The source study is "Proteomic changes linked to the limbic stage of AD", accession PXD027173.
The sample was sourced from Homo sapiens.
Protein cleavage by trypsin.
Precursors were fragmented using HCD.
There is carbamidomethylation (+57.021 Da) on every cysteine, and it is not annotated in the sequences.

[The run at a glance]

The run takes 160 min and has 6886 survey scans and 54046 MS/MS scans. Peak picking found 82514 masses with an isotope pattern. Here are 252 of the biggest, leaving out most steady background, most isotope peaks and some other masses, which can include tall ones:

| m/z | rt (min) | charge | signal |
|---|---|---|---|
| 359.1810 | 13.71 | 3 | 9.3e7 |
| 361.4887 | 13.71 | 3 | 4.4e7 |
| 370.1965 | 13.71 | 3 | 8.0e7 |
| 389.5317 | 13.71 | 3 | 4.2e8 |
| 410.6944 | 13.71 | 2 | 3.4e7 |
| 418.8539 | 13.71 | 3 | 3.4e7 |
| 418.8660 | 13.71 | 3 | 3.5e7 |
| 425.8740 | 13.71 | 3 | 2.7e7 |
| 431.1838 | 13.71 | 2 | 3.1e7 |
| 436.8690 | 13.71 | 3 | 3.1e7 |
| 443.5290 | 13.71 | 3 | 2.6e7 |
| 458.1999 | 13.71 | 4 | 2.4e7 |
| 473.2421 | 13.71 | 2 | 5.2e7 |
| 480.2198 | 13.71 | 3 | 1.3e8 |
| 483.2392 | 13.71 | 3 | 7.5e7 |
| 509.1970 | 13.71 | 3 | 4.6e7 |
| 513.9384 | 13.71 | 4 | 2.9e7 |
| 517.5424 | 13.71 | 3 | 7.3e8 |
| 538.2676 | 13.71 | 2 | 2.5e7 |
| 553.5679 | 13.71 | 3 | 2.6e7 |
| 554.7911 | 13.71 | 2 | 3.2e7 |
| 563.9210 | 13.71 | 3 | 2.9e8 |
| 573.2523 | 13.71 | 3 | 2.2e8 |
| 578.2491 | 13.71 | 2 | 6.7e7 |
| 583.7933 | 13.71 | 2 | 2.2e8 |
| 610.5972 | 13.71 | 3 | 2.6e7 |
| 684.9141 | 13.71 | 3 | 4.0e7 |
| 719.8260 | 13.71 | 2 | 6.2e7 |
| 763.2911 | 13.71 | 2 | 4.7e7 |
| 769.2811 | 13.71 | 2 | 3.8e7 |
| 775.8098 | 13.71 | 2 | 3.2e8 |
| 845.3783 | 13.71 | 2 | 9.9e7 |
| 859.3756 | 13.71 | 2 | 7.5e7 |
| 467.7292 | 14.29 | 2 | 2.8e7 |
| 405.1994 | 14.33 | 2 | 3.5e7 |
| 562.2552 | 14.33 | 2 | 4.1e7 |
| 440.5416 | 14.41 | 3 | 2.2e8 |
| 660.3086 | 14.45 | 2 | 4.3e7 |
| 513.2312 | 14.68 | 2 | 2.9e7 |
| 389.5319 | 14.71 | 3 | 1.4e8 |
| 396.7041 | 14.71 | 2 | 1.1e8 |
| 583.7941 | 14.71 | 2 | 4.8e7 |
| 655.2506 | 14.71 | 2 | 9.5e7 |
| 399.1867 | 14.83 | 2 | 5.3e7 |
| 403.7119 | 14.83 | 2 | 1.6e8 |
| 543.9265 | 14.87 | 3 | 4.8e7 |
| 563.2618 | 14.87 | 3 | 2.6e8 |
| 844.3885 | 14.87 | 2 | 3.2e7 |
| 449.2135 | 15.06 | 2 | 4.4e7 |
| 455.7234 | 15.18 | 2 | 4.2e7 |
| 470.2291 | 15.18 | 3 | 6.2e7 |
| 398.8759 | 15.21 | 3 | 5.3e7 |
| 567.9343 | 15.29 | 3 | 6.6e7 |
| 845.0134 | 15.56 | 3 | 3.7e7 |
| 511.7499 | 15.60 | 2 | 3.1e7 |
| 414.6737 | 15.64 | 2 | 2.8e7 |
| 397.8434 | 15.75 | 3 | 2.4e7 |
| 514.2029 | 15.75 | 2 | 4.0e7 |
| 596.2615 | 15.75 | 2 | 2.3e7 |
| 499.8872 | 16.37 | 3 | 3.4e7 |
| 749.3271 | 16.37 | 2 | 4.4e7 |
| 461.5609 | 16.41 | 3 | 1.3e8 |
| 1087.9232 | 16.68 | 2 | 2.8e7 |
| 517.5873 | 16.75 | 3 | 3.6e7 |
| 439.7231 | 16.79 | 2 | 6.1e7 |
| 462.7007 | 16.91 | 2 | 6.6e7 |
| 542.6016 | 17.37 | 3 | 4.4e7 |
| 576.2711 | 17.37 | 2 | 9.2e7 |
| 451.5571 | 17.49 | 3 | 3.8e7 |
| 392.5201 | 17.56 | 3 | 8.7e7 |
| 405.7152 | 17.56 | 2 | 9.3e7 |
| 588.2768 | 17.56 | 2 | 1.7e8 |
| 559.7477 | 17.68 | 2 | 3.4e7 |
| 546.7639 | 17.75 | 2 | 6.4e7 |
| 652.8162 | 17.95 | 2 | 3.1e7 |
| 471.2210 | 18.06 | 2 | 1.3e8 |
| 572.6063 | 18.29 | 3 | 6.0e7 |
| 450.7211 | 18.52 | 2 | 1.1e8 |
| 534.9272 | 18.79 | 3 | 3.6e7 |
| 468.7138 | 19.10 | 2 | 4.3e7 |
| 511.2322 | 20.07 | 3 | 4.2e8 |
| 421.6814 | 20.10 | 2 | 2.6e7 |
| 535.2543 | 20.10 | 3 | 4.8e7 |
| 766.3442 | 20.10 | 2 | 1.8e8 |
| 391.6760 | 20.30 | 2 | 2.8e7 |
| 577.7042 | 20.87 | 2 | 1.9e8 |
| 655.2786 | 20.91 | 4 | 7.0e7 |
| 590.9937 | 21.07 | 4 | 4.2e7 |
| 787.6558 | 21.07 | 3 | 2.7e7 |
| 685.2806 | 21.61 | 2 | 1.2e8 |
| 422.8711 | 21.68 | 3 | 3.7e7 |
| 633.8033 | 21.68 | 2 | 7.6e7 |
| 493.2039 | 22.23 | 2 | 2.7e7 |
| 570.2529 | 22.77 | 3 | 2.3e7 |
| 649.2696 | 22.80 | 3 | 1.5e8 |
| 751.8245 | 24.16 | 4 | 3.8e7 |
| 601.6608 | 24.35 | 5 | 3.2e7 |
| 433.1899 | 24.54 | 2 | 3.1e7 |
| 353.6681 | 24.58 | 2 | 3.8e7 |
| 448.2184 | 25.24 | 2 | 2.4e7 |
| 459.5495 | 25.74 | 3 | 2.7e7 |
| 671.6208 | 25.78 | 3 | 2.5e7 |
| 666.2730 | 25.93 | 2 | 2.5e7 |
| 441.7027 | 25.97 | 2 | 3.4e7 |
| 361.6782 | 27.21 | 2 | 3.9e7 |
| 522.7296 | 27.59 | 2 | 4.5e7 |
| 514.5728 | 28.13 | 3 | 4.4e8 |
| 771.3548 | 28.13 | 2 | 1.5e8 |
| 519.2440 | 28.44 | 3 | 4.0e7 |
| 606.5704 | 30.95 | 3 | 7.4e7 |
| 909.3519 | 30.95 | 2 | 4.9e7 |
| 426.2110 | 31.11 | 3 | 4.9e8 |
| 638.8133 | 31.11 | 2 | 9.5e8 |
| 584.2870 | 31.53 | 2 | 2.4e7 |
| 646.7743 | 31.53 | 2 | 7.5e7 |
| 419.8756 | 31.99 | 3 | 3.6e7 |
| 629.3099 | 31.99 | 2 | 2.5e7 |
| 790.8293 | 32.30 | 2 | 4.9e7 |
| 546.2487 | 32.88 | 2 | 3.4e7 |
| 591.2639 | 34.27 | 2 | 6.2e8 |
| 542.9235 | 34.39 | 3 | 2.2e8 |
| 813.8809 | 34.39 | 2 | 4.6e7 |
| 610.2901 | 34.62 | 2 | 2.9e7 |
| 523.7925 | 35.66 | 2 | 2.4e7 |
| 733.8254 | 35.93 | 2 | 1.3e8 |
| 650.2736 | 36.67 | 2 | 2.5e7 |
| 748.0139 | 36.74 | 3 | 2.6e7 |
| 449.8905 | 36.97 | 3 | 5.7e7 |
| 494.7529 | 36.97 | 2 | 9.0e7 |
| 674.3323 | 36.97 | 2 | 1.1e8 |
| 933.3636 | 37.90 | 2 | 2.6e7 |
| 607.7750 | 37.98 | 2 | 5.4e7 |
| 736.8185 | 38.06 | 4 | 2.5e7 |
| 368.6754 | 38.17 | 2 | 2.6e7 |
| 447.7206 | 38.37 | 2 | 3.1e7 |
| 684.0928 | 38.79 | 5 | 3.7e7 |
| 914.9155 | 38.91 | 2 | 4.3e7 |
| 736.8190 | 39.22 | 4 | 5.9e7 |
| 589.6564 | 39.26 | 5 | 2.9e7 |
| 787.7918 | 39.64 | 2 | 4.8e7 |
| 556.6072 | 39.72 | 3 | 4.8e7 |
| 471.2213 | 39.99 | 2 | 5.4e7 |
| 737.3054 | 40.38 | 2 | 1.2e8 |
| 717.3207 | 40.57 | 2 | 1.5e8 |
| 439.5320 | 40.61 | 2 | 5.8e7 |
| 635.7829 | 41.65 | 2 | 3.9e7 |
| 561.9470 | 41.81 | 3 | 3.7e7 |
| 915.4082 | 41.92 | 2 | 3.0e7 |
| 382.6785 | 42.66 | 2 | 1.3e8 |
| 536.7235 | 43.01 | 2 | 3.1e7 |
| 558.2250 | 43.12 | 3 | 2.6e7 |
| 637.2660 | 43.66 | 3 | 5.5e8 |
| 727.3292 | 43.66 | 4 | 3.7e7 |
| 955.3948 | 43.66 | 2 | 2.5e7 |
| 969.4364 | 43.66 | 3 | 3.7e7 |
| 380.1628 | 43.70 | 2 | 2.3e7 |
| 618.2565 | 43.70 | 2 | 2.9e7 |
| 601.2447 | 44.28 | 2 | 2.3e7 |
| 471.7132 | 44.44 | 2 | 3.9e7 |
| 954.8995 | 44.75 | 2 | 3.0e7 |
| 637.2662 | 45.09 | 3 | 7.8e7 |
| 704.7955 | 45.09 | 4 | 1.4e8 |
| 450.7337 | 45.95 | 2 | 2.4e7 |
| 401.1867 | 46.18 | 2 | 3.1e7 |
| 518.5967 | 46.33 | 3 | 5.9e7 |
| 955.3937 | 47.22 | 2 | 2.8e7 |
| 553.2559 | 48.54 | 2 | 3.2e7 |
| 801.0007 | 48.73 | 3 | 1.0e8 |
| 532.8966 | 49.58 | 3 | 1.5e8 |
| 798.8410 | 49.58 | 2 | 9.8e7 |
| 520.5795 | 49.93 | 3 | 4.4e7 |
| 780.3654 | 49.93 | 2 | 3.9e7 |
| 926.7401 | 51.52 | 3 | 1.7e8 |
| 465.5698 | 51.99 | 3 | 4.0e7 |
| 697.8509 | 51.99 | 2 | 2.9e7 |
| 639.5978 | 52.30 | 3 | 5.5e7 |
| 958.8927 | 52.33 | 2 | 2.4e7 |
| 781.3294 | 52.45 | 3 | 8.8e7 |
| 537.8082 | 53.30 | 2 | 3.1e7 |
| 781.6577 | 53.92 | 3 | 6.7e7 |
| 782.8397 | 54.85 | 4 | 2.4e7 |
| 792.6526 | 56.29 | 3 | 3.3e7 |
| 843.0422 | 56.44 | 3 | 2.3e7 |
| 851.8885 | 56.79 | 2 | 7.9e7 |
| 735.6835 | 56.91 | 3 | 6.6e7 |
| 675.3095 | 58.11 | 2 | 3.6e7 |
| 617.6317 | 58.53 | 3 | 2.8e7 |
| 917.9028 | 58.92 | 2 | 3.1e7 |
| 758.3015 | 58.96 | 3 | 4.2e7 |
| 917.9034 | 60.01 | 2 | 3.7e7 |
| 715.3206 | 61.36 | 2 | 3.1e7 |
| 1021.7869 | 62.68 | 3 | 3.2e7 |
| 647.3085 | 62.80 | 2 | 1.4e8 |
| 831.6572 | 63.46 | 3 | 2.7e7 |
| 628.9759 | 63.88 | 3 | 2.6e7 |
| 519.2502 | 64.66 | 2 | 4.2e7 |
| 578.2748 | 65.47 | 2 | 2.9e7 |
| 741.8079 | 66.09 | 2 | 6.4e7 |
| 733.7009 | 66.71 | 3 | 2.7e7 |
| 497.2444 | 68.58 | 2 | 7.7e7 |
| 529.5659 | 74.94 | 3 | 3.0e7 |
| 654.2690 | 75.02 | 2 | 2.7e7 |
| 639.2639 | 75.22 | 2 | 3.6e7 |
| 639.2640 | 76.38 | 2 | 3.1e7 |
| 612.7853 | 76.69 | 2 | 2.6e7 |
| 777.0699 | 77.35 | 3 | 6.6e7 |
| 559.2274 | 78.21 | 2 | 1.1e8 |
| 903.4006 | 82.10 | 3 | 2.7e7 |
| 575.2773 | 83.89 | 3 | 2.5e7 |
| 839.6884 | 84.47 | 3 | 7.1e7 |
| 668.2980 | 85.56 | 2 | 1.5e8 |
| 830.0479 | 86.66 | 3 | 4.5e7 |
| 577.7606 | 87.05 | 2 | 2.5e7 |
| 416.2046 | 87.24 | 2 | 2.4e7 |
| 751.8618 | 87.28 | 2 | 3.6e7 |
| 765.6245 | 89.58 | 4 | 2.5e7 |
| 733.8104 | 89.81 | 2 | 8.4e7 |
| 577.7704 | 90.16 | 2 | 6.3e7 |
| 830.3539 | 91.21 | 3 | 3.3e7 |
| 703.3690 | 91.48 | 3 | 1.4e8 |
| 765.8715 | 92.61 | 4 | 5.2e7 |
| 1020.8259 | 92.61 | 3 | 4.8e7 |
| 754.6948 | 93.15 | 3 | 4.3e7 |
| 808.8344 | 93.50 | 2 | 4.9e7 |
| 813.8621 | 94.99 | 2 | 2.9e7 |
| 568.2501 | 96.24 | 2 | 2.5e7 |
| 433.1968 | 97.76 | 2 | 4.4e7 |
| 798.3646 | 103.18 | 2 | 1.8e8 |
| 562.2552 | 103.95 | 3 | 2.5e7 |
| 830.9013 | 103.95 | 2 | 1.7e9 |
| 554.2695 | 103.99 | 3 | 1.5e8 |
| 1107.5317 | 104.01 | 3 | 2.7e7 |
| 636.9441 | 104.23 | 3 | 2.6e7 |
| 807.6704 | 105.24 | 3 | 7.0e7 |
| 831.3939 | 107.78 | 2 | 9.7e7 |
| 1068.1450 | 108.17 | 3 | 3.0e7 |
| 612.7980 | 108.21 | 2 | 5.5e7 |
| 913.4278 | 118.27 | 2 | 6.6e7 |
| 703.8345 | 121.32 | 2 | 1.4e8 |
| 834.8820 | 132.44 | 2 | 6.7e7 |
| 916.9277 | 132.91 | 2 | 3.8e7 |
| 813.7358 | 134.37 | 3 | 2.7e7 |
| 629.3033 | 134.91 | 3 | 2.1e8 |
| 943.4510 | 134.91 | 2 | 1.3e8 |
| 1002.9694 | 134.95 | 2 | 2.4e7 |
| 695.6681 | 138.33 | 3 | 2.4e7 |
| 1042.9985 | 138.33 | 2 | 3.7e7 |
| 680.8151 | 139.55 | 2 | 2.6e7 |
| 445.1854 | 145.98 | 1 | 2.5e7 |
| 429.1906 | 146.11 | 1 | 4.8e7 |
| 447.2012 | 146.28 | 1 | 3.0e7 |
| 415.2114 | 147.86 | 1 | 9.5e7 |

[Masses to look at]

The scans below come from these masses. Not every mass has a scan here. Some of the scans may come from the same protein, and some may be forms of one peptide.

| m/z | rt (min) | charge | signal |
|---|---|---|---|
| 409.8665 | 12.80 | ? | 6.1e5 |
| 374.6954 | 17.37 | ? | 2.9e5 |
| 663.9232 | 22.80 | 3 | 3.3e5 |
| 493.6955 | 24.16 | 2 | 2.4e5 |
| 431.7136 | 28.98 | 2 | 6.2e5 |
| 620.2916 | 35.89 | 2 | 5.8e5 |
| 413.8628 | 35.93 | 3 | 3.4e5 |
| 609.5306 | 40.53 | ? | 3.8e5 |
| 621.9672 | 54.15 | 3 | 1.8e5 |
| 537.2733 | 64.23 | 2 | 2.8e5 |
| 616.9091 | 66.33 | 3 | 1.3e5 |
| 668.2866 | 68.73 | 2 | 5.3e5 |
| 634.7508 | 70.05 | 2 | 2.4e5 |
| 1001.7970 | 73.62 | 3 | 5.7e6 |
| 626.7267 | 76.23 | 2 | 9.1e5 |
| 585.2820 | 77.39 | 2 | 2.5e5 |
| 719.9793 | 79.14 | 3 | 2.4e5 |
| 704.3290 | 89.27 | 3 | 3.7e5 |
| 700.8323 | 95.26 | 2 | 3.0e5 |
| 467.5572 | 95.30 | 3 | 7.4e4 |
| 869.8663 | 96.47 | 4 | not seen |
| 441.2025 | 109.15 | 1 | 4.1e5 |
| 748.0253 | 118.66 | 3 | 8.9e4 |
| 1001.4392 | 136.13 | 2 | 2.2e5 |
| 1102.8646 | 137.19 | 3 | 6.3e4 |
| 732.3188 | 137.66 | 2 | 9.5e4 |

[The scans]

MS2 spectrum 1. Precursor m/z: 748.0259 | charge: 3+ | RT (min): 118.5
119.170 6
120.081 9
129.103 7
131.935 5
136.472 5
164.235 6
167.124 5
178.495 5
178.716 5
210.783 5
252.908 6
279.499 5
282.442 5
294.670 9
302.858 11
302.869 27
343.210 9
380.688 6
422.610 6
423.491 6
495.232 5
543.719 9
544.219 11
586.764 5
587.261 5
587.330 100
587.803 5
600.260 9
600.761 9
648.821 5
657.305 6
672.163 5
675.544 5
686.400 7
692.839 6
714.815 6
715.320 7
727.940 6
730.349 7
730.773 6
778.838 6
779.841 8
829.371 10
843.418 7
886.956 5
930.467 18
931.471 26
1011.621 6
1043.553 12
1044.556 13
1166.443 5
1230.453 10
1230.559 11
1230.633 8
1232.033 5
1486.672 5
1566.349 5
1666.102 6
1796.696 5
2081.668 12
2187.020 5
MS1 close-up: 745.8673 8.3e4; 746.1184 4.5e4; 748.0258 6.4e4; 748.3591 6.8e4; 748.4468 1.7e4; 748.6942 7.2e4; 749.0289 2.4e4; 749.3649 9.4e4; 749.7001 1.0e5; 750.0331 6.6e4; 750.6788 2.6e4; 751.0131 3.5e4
Matched peaks: 120.081 F immonium; 129.103 b2++; 343.210 y3; 543.719 b10++; 544.219 b10++ M+1; 587.330 y5; 600.260 b11++; 600.761 b11++ M+1; 686.400 y6; 778.838 b14++; 930.467 y8; 1043.553 y9; 1044.556 y9 M+1
Interpretation: KKGSMS(ph)DSANILDEVPFPAR
P(correct): 30%
Other possibilities: KKGS(ph)MSDSANILDEVPFPAR, probability 30%; KKGSMSDS(ph)ANILDEVPFPAR, probability 25%
Source protein: Membrane protein MLC1 (MLC1, Q15049)

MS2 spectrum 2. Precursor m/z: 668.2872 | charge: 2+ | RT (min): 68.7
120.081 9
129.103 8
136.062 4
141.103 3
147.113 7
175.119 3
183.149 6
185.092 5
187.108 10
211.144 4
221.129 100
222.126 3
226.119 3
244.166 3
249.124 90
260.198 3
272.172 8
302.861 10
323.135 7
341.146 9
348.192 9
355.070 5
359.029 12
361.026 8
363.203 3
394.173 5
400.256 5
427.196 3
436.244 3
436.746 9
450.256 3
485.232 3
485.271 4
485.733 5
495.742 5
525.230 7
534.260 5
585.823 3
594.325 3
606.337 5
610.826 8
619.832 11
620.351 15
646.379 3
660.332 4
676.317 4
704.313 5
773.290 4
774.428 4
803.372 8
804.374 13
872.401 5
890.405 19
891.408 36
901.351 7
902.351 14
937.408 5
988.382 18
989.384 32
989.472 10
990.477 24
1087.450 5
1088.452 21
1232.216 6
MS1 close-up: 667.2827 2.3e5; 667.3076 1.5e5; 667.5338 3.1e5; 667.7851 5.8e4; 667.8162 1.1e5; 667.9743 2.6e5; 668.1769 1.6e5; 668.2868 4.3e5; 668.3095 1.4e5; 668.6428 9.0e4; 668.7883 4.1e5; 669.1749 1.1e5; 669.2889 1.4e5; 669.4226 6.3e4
Matched peaks: 120.081 F immonium; 129.103 y1-H2O; 147.113 y1; 187.108 internal-VS; 221.129 a2; 249.124 b2; 260.198 y2; 348.192 b3; 400.256 y4-H3PO4; 427.196 y3; 773.290 y6; 803.372 y8-H3PO4; 890.405 y9-H3PO4; 901.351 y8; 988.382 y9; 989.472 y10-H3PO4; 1087.450 y10
Interpretation: TFVSGACDAS(ph)IK
P(correct): 99%
Other possibilities: nothing close
Source protein: Guanine nucleotide-binding protein G(I)/G(S)/G(T) subunit beta-2 (GNB2, P62879)

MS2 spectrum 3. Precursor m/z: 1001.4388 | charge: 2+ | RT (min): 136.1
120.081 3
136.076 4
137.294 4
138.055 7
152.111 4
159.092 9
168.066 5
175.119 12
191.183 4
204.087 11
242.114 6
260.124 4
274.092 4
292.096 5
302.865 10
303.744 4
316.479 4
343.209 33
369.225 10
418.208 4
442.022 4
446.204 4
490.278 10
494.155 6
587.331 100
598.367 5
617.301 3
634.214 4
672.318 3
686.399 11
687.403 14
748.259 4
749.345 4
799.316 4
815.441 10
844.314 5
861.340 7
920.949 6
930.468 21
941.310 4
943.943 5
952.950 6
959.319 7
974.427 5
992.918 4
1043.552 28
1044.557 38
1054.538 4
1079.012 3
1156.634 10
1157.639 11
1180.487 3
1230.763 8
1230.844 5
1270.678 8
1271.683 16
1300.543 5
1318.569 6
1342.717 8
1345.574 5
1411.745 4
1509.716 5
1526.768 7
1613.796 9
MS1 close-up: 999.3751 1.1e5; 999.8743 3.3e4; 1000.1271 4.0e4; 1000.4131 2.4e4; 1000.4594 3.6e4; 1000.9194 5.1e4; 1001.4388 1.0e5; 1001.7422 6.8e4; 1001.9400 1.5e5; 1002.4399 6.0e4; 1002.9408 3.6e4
Matched peaks: 120.081 F immonium; 175.119 y1; 292.096 b3; 343.209 y3; 490.278 y4; 494.155 b5; 587.331 y5; 634.214 b7-H3PO4; 686.399 y6; 748.259 b8-H3PO4; 815.441 y7; 861.340 b9-H3PO4; 930.468 y8; 941.310 b9-H2O; 959.319 b9; 974.427 b10-H3PO4; 992.918 precursor-NH3++; 1043.552 y9; 1156.634 y10; 1157.639 y10 M+1; 1270.678 y11
Interpretation: GSM(ox)SDS(ph)ANILDEVPFPAR
P(correct): 95%
Other possibilities: nothing close
Source protein: Membrane protein MLC1 (MLC1, Q15049)

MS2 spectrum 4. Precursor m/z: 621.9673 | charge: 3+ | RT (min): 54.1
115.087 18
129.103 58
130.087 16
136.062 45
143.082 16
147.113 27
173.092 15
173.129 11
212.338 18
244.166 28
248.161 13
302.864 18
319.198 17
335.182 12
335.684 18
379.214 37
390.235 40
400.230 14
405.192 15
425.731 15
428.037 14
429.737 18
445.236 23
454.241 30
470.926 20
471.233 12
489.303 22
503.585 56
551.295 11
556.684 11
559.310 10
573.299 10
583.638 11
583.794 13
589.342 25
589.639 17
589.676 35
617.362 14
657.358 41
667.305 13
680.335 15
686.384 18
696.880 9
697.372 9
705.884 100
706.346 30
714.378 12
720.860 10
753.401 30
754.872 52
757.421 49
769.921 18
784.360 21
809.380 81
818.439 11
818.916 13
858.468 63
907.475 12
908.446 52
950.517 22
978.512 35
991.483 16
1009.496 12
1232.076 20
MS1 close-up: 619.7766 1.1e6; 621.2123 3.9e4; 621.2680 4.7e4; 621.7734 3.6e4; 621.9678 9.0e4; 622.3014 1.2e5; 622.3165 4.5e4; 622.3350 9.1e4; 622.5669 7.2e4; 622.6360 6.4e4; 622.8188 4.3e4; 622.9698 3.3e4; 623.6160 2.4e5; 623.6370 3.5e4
Matched peaks: 115.087 a2; 129.103 y1-H2O; 130.087 y1-NH3; 143.082 b2; 147.113 y1; 248.161 y2; 319.198 y3; 379.214 y8-H3PO4++; 390.235 y4; 405.192 b8++; 429.737 y9-H3PO4++; 489.303 y5; 551.295 b6; 617.362 y6; 680.335 b7; 686.384 y7-H3PO4; 757.421 y8-H3PO4; 784.360 y7; 809.380 b8; 858.468 y9-H3PO4; 908.446 b9; 991.483 b10-H2O; 1009.496 b10
Interpretation: AALAHSEEVTAS(ph)QVAATK
P(correct): 99%
Other possibilities: nothing close
Source protein: Plectin (PLEC, Q15149)

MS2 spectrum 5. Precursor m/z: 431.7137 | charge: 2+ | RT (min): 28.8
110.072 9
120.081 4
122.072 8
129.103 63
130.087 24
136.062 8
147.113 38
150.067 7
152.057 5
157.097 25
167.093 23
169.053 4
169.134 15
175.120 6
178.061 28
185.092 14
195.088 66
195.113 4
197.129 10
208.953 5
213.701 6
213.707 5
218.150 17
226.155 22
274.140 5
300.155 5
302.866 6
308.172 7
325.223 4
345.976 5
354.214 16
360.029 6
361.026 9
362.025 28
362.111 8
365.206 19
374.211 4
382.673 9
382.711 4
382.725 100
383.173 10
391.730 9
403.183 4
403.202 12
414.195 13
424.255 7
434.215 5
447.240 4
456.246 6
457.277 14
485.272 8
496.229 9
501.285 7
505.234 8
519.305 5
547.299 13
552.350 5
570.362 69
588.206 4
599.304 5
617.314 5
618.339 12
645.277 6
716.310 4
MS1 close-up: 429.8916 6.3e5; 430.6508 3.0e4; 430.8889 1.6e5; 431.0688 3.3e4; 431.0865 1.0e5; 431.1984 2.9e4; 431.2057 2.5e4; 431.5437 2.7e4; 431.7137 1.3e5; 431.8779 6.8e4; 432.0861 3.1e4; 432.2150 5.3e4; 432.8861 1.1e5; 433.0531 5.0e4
Matched peaks: 110.072 H immonium; 129.103 y1-H2O; 130.087 y1-NH3; 147.113 y1; 167.093 a2; 195.088 b2; 218.150 y2; 308.172 b3; 354.214 y7-H3PO4++; 382.725 precursor-H3PO4++; 403.202 y7++; 434.215 b5-H3PO4; 457.277 y5-H3PO4; 547.299 b6-H3PO4; 570.362 y6-H3PO4; 618.339 b7-H3PO4; 645.277 b6; 716.310 b7
Interpretation: GHLS(ph)GLAK
P(correct): 99%
Other possibilities: nothing close
Source protein: Plectin (PLEC, Q15149)

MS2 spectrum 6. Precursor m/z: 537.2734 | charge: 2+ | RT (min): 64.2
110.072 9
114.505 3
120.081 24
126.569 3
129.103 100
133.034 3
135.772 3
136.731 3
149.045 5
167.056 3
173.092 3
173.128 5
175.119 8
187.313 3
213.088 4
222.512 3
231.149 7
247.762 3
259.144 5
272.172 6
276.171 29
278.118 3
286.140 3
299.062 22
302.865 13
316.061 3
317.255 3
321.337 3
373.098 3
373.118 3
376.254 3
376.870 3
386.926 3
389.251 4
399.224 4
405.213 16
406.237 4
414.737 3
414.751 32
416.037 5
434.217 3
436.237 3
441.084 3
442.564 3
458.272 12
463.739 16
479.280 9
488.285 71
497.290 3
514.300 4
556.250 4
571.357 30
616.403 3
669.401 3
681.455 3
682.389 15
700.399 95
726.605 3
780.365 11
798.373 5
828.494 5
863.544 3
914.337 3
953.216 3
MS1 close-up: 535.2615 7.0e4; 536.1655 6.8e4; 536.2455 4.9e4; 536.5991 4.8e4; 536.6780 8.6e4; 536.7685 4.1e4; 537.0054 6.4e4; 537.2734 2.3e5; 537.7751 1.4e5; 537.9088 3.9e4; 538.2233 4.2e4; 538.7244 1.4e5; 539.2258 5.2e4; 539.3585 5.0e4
Matched peaks: 120.081 F immonium; 175.119 y1; 259.144 b2-NH3; 276.171 b2; 389.251 y3; 405.213 b3; 414.751 y7-H3PO4++; 458.272 y4-H3PO4; 463.739 y7++; 488.285 precursor-H3PO4++; 556.250 y4; 571.357 y5-H3PO4; 700.399 y6-H3PO4; 780.365 y6-H2O; 798.373 y6; 828.494 y7-H3PO4
Interpretation: FKELS(ph)TLR
P(correct): 90%
Other possibilities: nothing close
Source protein: Spectrin alpha chain, non-erythrocytic 1 (SPTAN1, Q13813)

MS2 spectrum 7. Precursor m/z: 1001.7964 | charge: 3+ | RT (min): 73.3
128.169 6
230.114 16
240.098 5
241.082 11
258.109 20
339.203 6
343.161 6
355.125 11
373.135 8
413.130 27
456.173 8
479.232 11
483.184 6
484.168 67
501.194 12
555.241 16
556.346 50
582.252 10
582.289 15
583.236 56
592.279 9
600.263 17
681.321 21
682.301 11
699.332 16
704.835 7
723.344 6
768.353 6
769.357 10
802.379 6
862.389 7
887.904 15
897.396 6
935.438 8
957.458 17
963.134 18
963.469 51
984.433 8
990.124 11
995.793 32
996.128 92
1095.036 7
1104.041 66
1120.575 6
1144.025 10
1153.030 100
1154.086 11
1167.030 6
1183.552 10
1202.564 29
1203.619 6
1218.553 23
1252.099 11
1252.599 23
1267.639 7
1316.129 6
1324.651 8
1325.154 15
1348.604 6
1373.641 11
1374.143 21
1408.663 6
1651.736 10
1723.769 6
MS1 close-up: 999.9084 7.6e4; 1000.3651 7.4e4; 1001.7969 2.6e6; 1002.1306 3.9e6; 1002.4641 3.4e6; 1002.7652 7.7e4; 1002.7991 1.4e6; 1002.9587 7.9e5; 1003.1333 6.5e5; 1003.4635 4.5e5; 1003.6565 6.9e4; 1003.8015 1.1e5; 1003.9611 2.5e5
Matched peaks: 230.114 a2; 240.098 b2-H2O; 241.082 b2-NH3; 258.109 b2; 339.203 internal-PLQ; 355.125 b3-NH3; 373.135 internal-GEEG; 479.232 y8++; 483.184 b5-NH3; 556.346 y5; 582.252 b6-NH3; 582.289 internal-PLQAGD; 592.279 y10++; 681.321 b7-NH3; 704.835 y13++; 723.344 y6; 769.357 y14++; 862.389 y16++; 957.458 y8; 995.793 precursor-NH3+++; 996.128 precursor-NH3+++ M+1; 1104.041 y22-H3PO4++; 1144.025 y22-H2O++; 1153.030 y22++; 1183.552 y10; 1202.564 y23++; 1252.099 y24++; 1252.599 y24++ M+1; 1316.129 y26++; 1408.663 y13; 1723.769 y16
Interpretation: QENGAVVPLQAGDGEEGPAPEPHS(ph)PPSKK with an M+1 precursor
P(correct): 90%
Other possibilities: nothing close
Source protein: Proline-rich transmembrane protein 2 (PRRT2, Q7Z6L0)

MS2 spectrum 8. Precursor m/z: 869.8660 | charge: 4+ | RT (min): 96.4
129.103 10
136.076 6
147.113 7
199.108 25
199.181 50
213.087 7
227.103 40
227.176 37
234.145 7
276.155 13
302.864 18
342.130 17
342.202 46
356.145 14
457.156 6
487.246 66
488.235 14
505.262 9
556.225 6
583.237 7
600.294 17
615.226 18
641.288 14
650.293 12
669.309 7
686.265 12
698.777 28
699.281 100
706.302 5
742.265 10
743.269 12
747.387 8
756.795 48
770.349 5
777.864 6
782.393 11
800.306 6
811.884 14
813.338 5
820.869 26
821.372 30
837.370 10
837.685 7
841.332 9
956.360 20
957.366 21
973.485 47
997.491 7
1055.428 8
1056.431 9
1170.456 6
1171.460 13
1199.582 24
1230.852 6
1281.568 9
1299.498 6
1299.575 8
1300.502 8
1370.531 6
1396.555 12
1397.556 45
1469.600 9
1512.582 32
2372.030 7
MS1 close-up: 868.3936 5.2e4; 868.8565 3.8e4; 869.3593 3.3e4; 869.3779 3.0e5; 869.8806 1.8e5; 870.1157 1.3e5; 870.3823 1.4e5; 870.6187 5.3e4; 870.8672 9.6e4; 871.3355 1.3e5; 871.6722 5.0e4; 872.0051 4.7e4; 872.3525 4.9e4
Matched peaks: 129.103 y1-H2O; 147.113 y1; 234.145 y2; 342.130 internal-PDE; 356.145 internal-PEE; 457.156 internal-DPDE; 487.246 y9++; 488.235 y5-NH3; 505.262 y5; 600.294 y11++; 615.226 b6; 669.309 internal-PELEAE; 686.265 b7; 747.387 y7; 777.864 y14++; 800.306 b9; 973.485 y9; 1170.456 b13; 1199.582 y11; 1299.498 b14; 1300.502 b14 M+1; 1370.531 b15; 1469.600 b16
Interpretation: ASDPDEAGGPEGSEAVQSGT(ph)PEEPEPELEAEASK
P(correct): 50%
Other possibilities: ASDPDEAGGPEGSEAVQS(ph)GTPEEPEPELEAEASK, probability 40%
Source protein: Nucleolar protein 3 (NOL3, O60936)

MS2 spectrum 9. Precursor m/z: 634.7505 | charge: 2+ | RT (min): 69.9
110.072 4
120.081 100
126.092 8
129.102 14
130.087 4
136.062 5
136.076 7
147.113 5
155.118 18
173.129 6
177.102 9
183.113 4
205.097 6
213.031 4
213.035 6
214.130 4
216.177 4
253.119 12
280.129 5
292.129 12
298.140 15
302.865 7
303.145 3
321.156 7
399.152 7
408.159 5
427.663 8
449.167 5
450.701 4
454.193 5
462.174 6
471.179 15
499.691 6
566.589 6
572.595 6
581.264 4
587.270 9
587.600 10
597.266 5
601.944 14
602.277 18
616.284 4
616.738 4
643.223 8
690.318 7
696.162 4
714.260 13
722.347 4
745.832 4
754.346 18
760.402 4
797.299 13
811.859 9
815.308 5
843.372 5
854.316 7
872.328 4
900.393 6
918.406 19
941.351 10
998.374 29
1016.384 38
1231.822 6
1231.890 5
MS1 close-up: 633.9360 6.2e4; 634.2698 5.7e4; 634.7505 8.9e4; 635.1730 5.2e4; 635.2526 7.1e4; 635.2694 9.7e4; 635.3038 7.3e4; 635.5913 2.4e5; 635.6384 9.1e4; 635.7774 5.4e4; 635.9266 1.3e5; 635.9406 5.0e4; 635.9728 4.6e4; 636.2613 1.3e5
Matched peaks: 120.081 F immonium; 177.102 internal-GF-CO; 205.097 internal-GF; 214.130 b2; 253.119 y2; 292.129 y3-H2O; 399.152 b7-H2O++; 408.159 b7++; 427.663 b8-H2O++; 454.193 y5; 471.179 b9-H2O++; 499.691 b10-H2O++; 616.284 b6-H3PO4; 643.223 b5; 714.260 b6; 797.299 b7-H2O; 815.308 b7; 854.316 b8-H2O; 872.328 b8; 918.406 b10-H3PO4; 941.351 b9-H2O; 998.374 b10-H2O; 1016.384 b10
Interpretation: RGS(ph)FDATGSGFS
P(correct): 99%
Other possibilities: nothing close
Source protein: Plectin (PLEC, Q15149)

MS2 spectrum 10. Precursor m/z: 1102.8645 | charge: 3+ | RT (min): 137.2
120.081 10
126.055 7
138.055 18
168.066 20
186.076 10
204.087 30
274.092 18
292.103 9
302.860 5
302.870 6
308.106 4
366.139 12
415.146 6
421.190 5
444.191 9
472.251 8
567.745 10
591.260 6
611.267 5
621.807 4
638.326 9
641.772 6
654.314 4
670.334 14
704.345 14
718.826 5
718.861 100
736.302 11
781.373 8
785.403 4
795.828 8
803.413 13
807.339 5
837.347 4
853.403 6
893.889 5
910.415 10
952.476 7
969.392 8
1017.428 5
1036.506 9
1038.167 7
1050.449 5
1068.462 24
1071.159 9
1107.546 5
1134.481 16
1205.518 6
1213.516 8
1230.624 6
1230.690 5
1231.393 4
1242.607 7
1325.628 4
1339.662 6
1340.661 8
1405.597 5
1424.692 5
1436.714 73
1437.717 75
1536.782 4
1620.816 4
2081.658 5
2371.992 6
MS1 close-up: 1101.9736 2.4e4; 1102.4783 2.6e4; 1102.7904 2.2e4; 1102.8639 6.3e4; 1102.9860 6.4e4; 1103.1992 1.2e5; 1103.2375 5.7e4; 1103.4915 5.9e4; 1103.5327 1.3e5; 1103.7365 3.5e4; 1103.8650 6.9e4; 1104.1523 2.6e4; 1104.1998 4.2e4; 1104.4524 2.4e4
Matched peaks: 120.081 F immonium; 421.190 internal-CFL; 444.191 internal-PSVC; 591.260 internal-PSVCF; 621.807 y11++; 670.334 y12++; 704.345 internal-PSVCFL; 718.861 y13++; 969.392 b10; 1050.449 b11-H2O; 1068.462 b11; 1242.607 y11; 1339.662 y12; 1340.661 y12 M+1; 1436.714 y13; 1437.717 y13 M+1
Interpretation: VLSS(ph)SGSEAAVPSVCFLVPPPNQEAQEAVTR
P(correct): 15%
Other possibilities: VLS(ph)SSGSEAAVPSVCFLVPPPNQEAQEAVTR, probability 15%; VLSSS(ph)GSEAAVPSVCFLVPPPNQEAQEAVTR, probability 15%; VLSSSGS(ph)EAAVPSVCFLVPPPNQEAQEAVTR, probability 10%; something unlisted, probability 45%
Source protein: Plectin (PLEC, Q15149), if the peptide is right

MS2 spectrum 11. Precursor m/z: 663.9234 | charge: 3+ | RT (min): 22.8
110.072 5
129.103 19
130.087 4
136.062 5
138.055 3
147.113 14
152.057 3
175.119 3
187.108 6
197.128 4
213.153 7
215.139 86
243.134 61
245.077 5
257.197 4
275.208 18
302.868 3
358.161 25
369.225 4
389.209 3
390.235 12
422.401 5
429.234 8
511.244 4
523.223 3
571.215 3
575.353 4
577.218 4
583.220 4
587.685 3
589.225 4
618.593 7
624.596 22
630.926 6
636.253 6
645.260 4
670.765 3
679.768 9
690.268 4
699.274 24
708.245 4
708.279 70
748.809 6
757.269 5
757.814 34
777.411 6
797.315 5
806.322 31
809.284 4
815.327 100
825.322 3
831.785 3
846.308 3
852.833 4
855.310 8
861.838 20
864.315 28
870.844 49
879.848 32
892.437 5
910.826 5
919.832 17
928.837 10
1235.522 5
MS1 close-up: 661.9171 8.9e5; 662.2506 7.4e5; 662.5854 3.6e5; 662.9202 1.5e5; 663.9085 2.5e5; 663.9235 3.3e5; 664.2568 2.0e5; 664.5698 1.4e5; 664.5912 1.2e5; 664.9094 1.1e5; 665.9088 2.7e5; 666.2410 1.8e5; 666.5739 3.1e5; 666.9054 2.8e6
Matched peaks: none made
Interpretation: unidentified

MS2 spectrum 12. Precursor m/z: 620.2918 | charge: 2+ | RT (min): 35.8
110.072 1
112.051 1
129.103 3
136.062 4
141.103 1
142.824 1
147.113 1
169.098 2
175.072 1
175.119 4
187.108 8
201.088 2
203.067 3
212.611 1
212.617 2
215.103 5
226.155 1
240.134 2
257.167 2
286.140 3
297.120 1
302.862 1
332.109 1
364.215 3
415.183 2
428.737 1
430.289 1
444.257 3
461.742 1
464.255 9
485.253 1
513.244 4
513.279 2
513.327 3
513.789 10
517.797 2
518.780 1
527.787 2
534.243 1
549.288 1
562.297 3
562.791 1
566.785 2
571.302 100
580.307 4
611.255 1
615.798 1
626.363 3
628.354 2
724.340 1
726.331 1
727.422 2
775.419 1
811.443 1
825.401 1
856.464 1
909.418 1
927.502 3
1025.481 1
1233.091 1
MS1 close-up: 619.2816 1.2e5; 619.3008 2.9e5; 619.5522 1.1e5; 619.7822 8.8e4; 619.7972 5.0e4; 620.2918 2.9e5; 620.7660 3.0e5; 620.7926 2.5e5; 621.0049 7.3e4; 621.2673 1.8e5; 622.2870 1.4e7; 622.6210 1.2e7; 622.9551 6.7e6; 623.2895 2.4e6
Matched peaks: 175.119 y1; 187.108 a2; 201.088 internal-AE; 215.103 b2; 286.140 b3; 364.215 y6-H3PO4++; 415.183 b4; 428.737 y7-H3PO4++; 430.289 y3; 464.255 y8-H3PO4++; 513.244 y8++; 513.327 y4-H3PO4; 513.789 y9-H3PO4++; 571.302 precursor-H3PO4++; 628.354 y5-H3PO4; 726.331 y5; 727.422 y6-H3PO4; 825.401 y6; 856.464 y7-H3PO4; 927.502 y8-H3PO4; 1025.481 y8
Interpretation: DVAEVDT(ph)VRR
P(correct): 99%
Other possibilities: nothing close
Source protein: Plectin (PLEC, Q15149)

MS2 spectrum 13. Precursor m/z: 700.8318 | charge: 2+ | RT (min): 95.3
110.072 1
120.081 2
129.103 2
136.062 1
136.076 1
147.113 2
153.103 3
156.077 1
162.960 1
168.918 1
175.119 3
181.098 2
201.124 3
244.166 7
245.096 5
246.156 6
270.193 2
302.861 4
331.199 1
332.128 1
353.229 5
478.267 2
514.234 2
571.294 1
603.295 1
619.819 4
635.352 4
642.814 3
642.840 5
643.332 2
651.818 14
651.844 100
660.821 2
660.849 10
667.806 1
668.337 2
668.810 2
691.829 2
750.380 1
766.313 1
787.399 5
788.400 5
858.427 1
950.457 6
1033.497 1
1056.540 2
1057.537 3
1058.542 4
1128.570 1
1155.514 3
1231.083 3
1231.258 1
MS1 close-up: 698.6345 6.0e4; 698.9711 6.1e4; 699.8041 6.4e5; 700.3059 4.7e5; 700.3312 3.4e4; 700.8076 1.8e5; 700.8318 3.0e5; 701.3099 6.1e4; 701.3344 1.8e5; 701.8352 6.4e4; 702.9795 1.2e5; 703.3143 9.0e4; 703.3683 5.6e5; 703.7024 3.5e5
Matched peaks: 120.081 F immonium; 175.119 y1; 246.156 y2; 270.193 b2; 353.229 b3-H3PO4; 635.352 y5; 651.844 precursor-H3PO4++; 668.337 b6-H3PO4; 691.829 precursor-H2O++; 750.380 y6; 766.313 b6; 950.457 y8; 1033.497 y9-H3PO4; 1057.537 b9-H3PO4; 1058.542 b9-H3PO4 M+1; 1128.570 b10-H3PO4; 1155.514 b9
Interpretation: RLT(ph)AEDLFEAR
P(correct): 99%
Other possibilities: nothing close
Source protein: Plectin (PLEC, Q15149)

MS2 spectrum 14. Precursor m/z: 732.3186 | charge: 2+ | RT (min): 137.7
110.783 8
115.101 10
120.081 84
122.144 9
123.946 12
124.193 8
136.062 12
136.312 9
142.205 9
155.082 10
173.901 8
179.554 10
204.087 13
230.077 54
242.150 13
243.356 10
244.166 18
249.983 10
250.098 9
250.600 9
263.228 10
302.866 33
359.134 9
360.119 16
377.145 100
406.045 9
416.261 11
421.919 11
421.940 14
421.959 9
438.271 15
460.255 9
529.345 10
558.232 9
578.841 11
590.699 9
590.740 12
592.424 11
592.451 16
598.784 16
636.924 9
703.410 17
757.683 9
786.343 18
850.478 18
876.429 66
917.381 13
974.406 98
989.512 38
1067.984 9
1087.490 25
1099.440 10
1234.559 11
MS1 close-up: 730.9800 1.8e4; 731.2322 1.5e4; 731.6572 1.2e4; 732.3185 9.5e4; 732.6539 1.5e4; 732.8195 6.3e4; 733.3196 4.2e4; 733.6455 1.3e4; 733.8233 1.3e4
Matched peaks: 120.081 F immonium; 230.077 b2; 244.166 y2; 359.134 b3-H2O; 360.119 b3-NH3; 377.145 b3; 460.255 y4-H3PO4; 558.232 y4; 786.343 y6; 876.429 y8-H3PO4; 917.381 y7; 974.406 y8; 989.512 y9-H3PO4; 1087.490 y9; 1234.559 y10
Interpretation: NDFLGMVEFS(ph)PK
P(correct): 99%
Other possibilities: nothing close
Source protein: RasGAP-activating-like protein 1 (RASAL1, O95294)

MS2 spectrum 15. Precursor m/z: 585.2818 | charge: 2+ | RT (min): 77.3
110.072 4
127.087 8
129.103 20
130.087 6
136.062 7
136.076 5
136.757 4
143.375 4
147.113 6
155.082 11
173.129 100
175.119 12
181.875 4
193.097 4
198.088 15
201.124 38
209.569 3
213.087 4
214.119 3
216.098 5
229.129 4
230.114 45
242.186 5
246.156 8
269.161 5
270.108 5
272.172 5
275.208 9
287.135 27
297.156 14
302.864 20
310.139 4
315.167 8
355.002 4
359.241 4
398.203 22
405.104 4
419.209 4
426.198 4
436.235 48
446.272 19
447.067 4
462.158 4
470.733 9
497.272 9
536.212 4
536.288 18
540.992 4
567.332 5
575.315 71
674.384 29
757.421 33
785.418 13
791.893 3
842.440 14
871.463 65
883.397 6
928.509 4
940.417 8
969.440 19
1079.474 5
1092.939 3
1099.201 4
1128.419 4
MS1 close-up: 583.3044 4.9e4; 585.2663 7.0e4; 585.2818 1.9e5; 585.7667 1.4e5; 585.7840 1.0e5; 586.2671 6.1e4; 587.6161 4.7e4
Matched peaks: 173.129 a2; 175.119 y1; 201.124 b2; 214.119 internal-VN; 229.129 y2-NH3; 246.156 y2; 297.156 b3-H2O; 315.167 b3; 359.241 y3; 398.203 b4-H3PO4; 436.235 y8-H3PO4++; 446.272 y4; 497.272 b5-H3PO4; 575.315 y5; 674.384 y6; 757.421 y7-H3PO4; 871.463 y8-H3PO4; 969.440 y8
Interpretation: TVNT(ph)VESLAR
P(correct): 99%
Other possibilities: nothing close
Source protein: OTU domain-containing protein 7A (OTUD7A, Q8TE49)

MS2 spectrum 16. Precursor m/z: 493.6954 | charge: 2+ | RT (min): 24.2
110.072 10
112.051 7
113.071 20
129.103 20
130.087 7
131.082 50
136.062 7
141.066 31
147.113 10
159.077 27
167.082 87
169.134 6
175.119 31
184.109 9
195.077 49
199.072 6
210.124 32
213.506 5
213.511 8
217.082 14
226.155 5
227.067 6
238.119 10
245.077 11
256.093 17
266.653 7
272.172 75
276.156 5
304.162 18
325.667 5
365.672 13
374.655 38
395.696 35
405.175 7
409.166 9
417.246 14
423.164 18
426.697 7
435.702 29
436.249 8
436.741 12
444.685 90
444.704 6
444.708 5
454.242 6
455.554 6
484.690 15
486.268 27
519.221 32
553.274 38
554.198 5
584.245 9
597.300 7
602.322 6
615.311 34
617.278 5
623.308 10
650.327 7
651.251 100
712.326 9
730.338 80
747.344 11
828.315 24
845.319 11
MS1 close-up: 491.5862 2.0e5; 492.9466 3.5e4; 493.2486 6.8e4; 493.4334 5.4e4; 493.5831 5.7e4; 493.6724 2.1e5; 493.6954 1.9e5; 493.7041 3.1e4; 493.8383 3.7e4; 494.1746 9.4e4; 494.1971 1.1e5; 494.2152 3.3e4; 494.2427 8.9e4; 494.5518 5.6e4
Matched peaks: 131.082 a2; 141.066 b2-H2O; 159.077 b2; 175.119 y1; 256.093 b3-H2O; 304.162 y2; 365.672 y6-H3PO4++; 417.246 y3; 444.708 precursor-H3PO4++; 484.690 precursor-H2O++; 615.311 y5-H3PO4; 730.338 y6-H3PO4; 828.315 y6
Interpretation: ASDS(ph)ELER
P(correct): 95%
Other possibilities: nothing close
Source protein: Plectin (PLEC, Q15149)

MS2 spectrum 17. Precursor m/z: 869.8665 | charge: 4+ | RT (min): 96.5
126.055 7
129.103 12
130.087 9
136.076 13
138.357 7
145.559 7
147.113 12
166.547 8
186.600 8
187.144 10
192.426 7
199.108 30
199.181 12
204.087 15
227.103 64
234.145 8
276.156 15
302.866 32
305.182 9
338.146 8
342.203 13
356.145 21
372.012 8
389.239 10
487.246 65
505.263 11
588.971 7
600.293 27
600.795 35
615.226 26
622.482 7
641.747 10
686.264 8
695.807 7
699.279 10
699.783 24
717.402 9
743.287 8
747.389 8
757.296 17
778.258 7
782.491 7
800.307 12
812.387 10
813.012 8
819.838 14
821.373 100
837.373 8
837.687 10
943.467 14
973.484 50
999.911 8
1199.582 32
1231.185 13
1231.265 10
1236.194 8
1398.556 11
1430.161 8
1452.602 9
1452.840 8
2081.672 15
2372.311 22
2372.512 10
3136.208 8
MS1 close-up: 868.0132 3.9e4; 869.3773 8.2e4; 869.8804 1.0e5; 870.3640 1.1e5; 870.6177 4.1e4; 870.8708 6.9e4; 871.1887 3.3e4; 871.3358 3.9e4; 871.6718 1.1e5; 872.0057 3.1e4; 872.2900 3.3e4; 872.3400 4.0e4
Matched peaks: 129.103 y1-H2O; 130.087 y1-NH3; 147.113 y1; 234.145 y2; 305.182 y3; 356.145 internal-PEE; 487.246 y9++; 505.263 y5; 600.293 y11++; 600.795 y11++ M+1; 615.226 b6; 686.264 b7; 743.287 b8; 747.389 y7; 800.307 b9; 973.484 y9; 1199.582 y11
Interpretation: ASDPDEAGGPEGSEAVQSGT(ph)PEEPEPELEAEASK
P(correct): 40%
Other possibilities: ASDPDEAGGPEGS(ph)EAVQSGTPEEPEPELEAEASK, probability 30%; ASDPDEAGGPEGSEAVQS(ph)GTPEEPEPELEAEASK, probability 20%
Source protein: Nucleolar protein 3 (NOL3, O60936)

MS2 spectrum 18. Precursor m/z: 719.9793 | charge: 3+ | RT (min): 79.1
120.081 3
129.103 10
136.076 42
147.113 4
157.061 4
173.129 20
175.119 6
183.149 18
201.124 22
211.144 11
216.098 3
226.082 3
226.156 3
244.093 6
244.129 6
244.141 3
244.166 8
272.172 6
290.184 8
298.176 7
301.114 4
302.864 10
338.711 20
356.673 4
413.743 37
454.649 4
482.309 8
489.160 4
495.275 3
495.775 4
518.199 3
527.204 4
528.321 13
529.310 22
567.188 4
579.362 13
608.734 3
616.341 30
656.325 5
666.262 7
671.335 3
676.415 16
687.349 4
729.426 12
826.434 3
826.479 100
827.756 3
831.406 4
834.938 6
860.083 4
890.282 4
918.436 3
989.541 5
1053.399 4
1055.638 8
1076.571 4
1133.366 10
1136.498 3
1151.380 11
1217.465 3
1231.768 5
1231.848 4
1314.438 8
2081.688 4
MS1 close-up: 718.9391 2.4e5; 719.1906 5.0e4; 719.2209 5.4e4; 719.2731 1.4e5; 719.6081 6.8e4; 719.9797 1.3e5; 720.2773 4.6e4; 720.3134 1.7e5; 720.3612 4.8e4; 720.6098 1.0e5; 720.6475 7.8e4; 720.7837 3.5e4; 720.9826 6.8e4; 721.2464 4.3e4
Matched peaks: 136.076 Y immonium; 173.129 internal-IS-CO; 175.119 y1; 183.149 internal-PI-CO; 201.124 internal-IS; 211.144 internal-PI; 244.129 internal-VGS; 244.141 b2; 298.176 internal-PIS; 413.743 y8++; 454.649 b8++; 489.160 b9-H2O++; 495.275 y9++; 495.775 y9++ M+1; 529.310 y5; 567.188 b5-H3PO4; 616.341 y6; 666.262 b6-H3PO4; 729.426 y7; 826.479 y8; 890.282 b8-H2O; 989.541 y9; 1076.571 y10; 1151.380 b11-H2O; 1314.438 b12-H2O
Interpretation: SRS(ph)SS(ph)VGSSSSYPISPAVSR
P(correct): 30%
Other possibilities: SRSS(ph)S(ph)VGSSSSYPISPAVSR, probability 25%; SRS(ph)S(ph)SVGSSSSYPISPAVSR, probability 25%; S(ph)RSSS(ph)VGSSSSYPISPAVSR, probability 5%
Source protein: Plectin (PLEC, Q15149)

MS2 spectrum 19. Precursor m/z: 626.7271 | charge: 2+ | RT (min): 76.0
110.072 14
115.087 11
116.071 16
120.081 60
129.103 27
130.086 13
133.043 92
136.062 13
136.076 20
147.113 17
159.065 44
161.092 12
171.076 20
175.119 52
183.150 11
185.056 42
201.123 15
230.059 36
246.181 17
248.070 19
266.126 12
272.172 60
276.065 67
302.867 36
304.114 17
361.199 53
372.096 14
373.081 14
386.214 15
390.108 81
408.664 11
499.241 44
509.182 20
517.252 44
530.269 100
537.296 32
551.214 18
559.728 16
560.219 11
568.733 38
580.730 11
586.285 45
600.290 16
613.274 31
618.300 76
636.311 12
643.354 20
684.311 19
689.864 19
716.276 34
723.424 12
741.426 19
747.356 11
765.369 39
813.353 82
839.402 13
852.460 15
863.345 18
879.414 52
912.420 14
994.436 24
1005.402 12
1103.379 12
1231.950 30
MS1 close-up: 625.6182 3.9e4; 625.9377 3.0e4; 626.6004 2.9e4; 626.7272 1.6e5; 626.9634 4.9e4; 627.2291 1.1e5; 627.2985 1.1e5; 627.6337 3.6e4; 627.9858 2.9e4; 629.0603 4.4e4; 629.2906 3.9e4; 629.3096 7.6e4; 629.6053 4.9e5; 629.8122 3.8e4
Matched peaks: 120.081 F immonium; 133.043 a1; 175.119 y1; 248.070 a2; 276.065 b2; 361.199 y2; 372.096 b3-H2O; 373.081 b3-NH3; 390.108 b3; 517.252 y4-H3PO4; 618.300 y5-H3PO4; 716.276 y5; 765.369 y6-H3PO4; 863.345 y6; 879.414 y7-H3PO4; 994.436 y8-H3PO4
Interpretation: CDNFTSS(ph)WR
P(correct): 75%
Other possibilities: CDNFTS(ph)SWR, probability 25%
Source protein: Plectin (PLEC, Q15149)

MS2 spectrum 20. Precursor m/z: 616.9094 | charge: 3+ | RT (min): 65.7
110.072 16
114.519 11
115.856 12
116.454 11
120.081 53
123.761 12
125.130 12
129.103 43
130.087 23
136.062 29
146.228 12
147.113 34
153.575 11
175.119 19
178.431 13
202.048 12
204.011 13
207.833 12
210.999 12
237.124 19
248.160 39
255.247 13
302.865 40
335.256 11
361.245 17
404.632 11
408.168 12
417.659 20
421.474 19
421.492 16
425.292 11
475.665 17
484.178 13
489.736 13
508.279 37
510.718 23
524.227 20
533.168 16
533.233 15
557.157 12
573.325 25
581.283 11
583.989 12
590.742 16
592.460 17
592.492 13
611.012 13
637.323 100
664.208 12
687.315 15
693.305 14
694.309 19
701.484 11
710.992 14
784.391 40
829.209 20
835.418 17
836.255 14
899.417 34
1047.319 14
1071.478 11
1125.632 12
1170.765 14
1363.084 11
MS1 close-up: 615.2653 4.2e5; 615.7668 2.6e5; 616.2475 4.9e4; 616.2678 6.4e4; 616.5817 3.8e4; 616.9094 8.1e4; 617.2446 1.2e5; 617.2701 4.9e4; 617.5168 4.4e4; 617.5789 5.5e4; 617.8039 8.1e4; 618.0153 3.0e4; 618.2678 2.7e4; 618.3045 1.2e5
Matched peaks: 110.072 H immonium; 120.081 F immonium; 129.103 y1-H2O; 130.087 y1-NH3; 147.113 y1; 248.160 y2; 361.245 y3; 484.178 b10-H3PO4++; 508.279 y4; 533.168 b10++; 573.325 y5-CH4SO; 637.323 y5; 664.208 b6; 784.391 y6; 835.418 y7-CH4SO; 836.255 b8; 899.417 y7; 1047.319 b10-H2O
Interpretation: S(ph)QHSSGN(deam)GNDFEM(ox)ITK
P(correct): 75%
Other possibilities: S(ph)QHSSGNGN(deam)DFEM(ox)ITK, probability 15%
Source protein: Translocation protein SEC62 (SEC62, Q99442)

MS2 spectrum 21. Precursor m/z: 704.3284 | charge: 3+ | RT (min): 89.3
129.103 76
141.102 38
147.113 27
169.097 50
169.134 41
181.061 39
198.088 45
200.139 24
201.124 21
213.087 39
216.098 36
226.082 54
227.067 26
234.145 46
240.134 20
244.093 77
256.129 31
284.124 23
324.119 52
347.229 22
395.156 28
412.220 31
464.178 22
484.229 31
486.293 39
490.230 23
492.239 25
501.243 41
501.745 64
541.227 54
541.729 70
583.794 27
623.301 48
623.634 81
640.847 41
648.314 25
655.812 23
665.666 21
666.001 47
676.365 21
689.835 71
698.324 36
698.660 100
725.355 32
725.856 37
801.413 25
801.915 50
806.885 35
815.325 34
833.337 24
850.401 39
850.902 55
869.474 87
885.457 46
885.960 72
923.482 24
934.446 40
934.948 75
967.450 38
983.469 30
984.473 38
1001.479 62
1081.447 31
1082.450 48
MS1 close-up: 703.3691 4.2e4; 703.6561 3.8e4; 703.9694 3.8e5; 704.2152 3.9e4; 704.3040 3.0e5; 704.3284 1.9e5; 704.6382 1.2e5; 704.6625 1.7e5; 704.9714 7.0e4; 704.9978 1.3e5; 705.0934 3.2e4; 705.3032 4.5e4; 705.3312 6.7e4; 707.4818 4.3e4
Matched peaks: 129.103 y1-H2O; 147.113 y1; 216.098 a2; 226.082 b2-H2O; 227.067 b2-NH3; 234.145 y2; 244.093 b2; 256.129 internal-PAS; 284.124 internal-DPA; 324.119 b3-NH3; 347.229 y3; 395.156 b4-NH3; 412.220 internal-PDAK; 484.229 y8++; 490.230 internal-PASYA; 583.794 y10++; 623.301 y17+++; 623.634 y17+++ M+1; 640.847 y12-H3PO4++; 676.365 y13-H3PO4++; 689.835 y12++; 698.324 precursor-H2O+++; 698.660 precursor-NH3+++; 725.355 y13++; 725.856 y13++ M+1; 801.413 y15-H3PO4++; 806.885 y14++; 850.401 y15++; 850.902 y15++ M+1; 869.474 y8-H3PO4; 885.457 y17-H3PO4++; 885.960 y17-H3PO4++ M+1; 934.446 y17++; 934.948 y17++ M+1; 967.450 y8
Interpretation: QDPASYAPDAKPS(ph)DLQLSK
P(correct): 98%
Other possibilities: nothing close
Source protein: Membrane protein MLC1 (MLC1, Q15049)

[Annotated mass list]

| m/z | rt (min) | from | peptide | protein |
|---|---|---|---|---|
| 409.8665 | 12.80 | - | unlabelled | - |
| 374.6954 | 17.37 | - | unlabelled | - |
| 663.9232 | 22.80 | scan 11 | unlabelled | - |
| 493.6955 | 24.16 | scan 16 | ASDS(ph)ELER | PLEC |
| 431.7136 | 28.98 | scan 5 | GHLS(ph)GLAK | PLEC |
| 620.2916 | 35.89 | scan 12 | DVAEVDT(ph)VRR | PLEC |
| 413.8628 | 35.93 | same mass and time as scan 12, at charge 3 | DVAEVDT(ph)VRR | PLEC |
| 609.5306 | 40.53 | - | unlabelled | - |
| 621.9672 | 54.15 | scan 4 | AALAHSEEVTAS(ph)QVAATK | PLEC |
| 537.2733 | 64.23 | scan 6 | FKELS(ph)TLR | SPTAN1 |
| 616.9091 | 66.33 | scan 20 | S(ph)QHSSGN(deam)GNDFEM(ox)ITK (uncertain) | SEC62 |
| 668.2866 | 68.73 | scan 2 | TFVSGACDAS(ph)IK | GNB2 |
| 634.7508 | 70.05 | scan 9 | RGS(ph)FDATGSGFS | PLEC |
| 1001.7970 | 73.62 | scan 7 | QENGAVVPLQAGDGEEGPAPEPHS(ph)PPSKK with an M+1 precursor | PRRT2 |
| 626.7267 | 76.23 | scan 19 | CDNFTSS(ph)WR (site uncertain) | PLEC |
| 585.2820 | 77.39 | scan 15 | TVNT(ph)VESLAR | OTUD7A |
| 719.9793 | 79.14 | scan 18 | SRS(ph)SS(ph)VGSSSSYPISPAVSR (site uncertain) | PLEC |
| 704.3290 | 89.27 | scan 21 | QDPASYAPDAKPS(ph)DLQLSK | MLC1 |
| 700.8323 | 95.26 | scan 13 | RLT(ph)AEDLFEAR | PLEC |
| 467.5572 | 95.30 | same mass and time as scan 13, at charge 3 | RLT(ph)AEDLFEAR | PLEC |
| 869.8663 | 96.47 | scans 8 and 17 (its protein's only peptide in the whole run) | ASDPDEAGGPEGSEAVQSGT(ph)PEEPEPELEAEASK (site uncertain) | NOL3 (rests on one peptide) |
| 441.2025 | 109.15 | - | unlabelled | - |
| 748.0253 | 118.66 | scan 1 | KKGSMS(ph)DSANILDEVPFPAR (site uncertain) | MLC1 |
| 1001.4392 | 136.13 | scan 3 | GSM(ox)SDS(ph)ANILDEVPFPAR | MLC1 |
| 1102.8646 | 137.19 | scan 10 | VLSS(ph)SGSEAAVPSVCFLVPPPNQEAQEAVTR (only a guess) | PLEC, if the peptide is right |
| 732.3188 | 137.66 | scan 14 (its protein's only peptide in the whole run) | NDFLGMVEFS(ph)PK | RASAL1 (rests on one peptide) |

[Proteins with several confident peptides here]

- Scans 1, 3 and 21: 3 peptides of Membrane protein MLC1 (MLC1, Q15049). These scans cover residues 23-41 and 174-193 of its 377 residues.
- Scans 4, 5, 9, 12, 13, 16, 18 and 19: 8 peptides of Plectin (PLEC, Q15149). These scans cover residues 317-325, 916-923, 2038-2045, 2744-2761, 3146-3155, 3783-3793, 4382-4401 and 4640-4651 of its 4684 residues. Scan 10 may belong here too.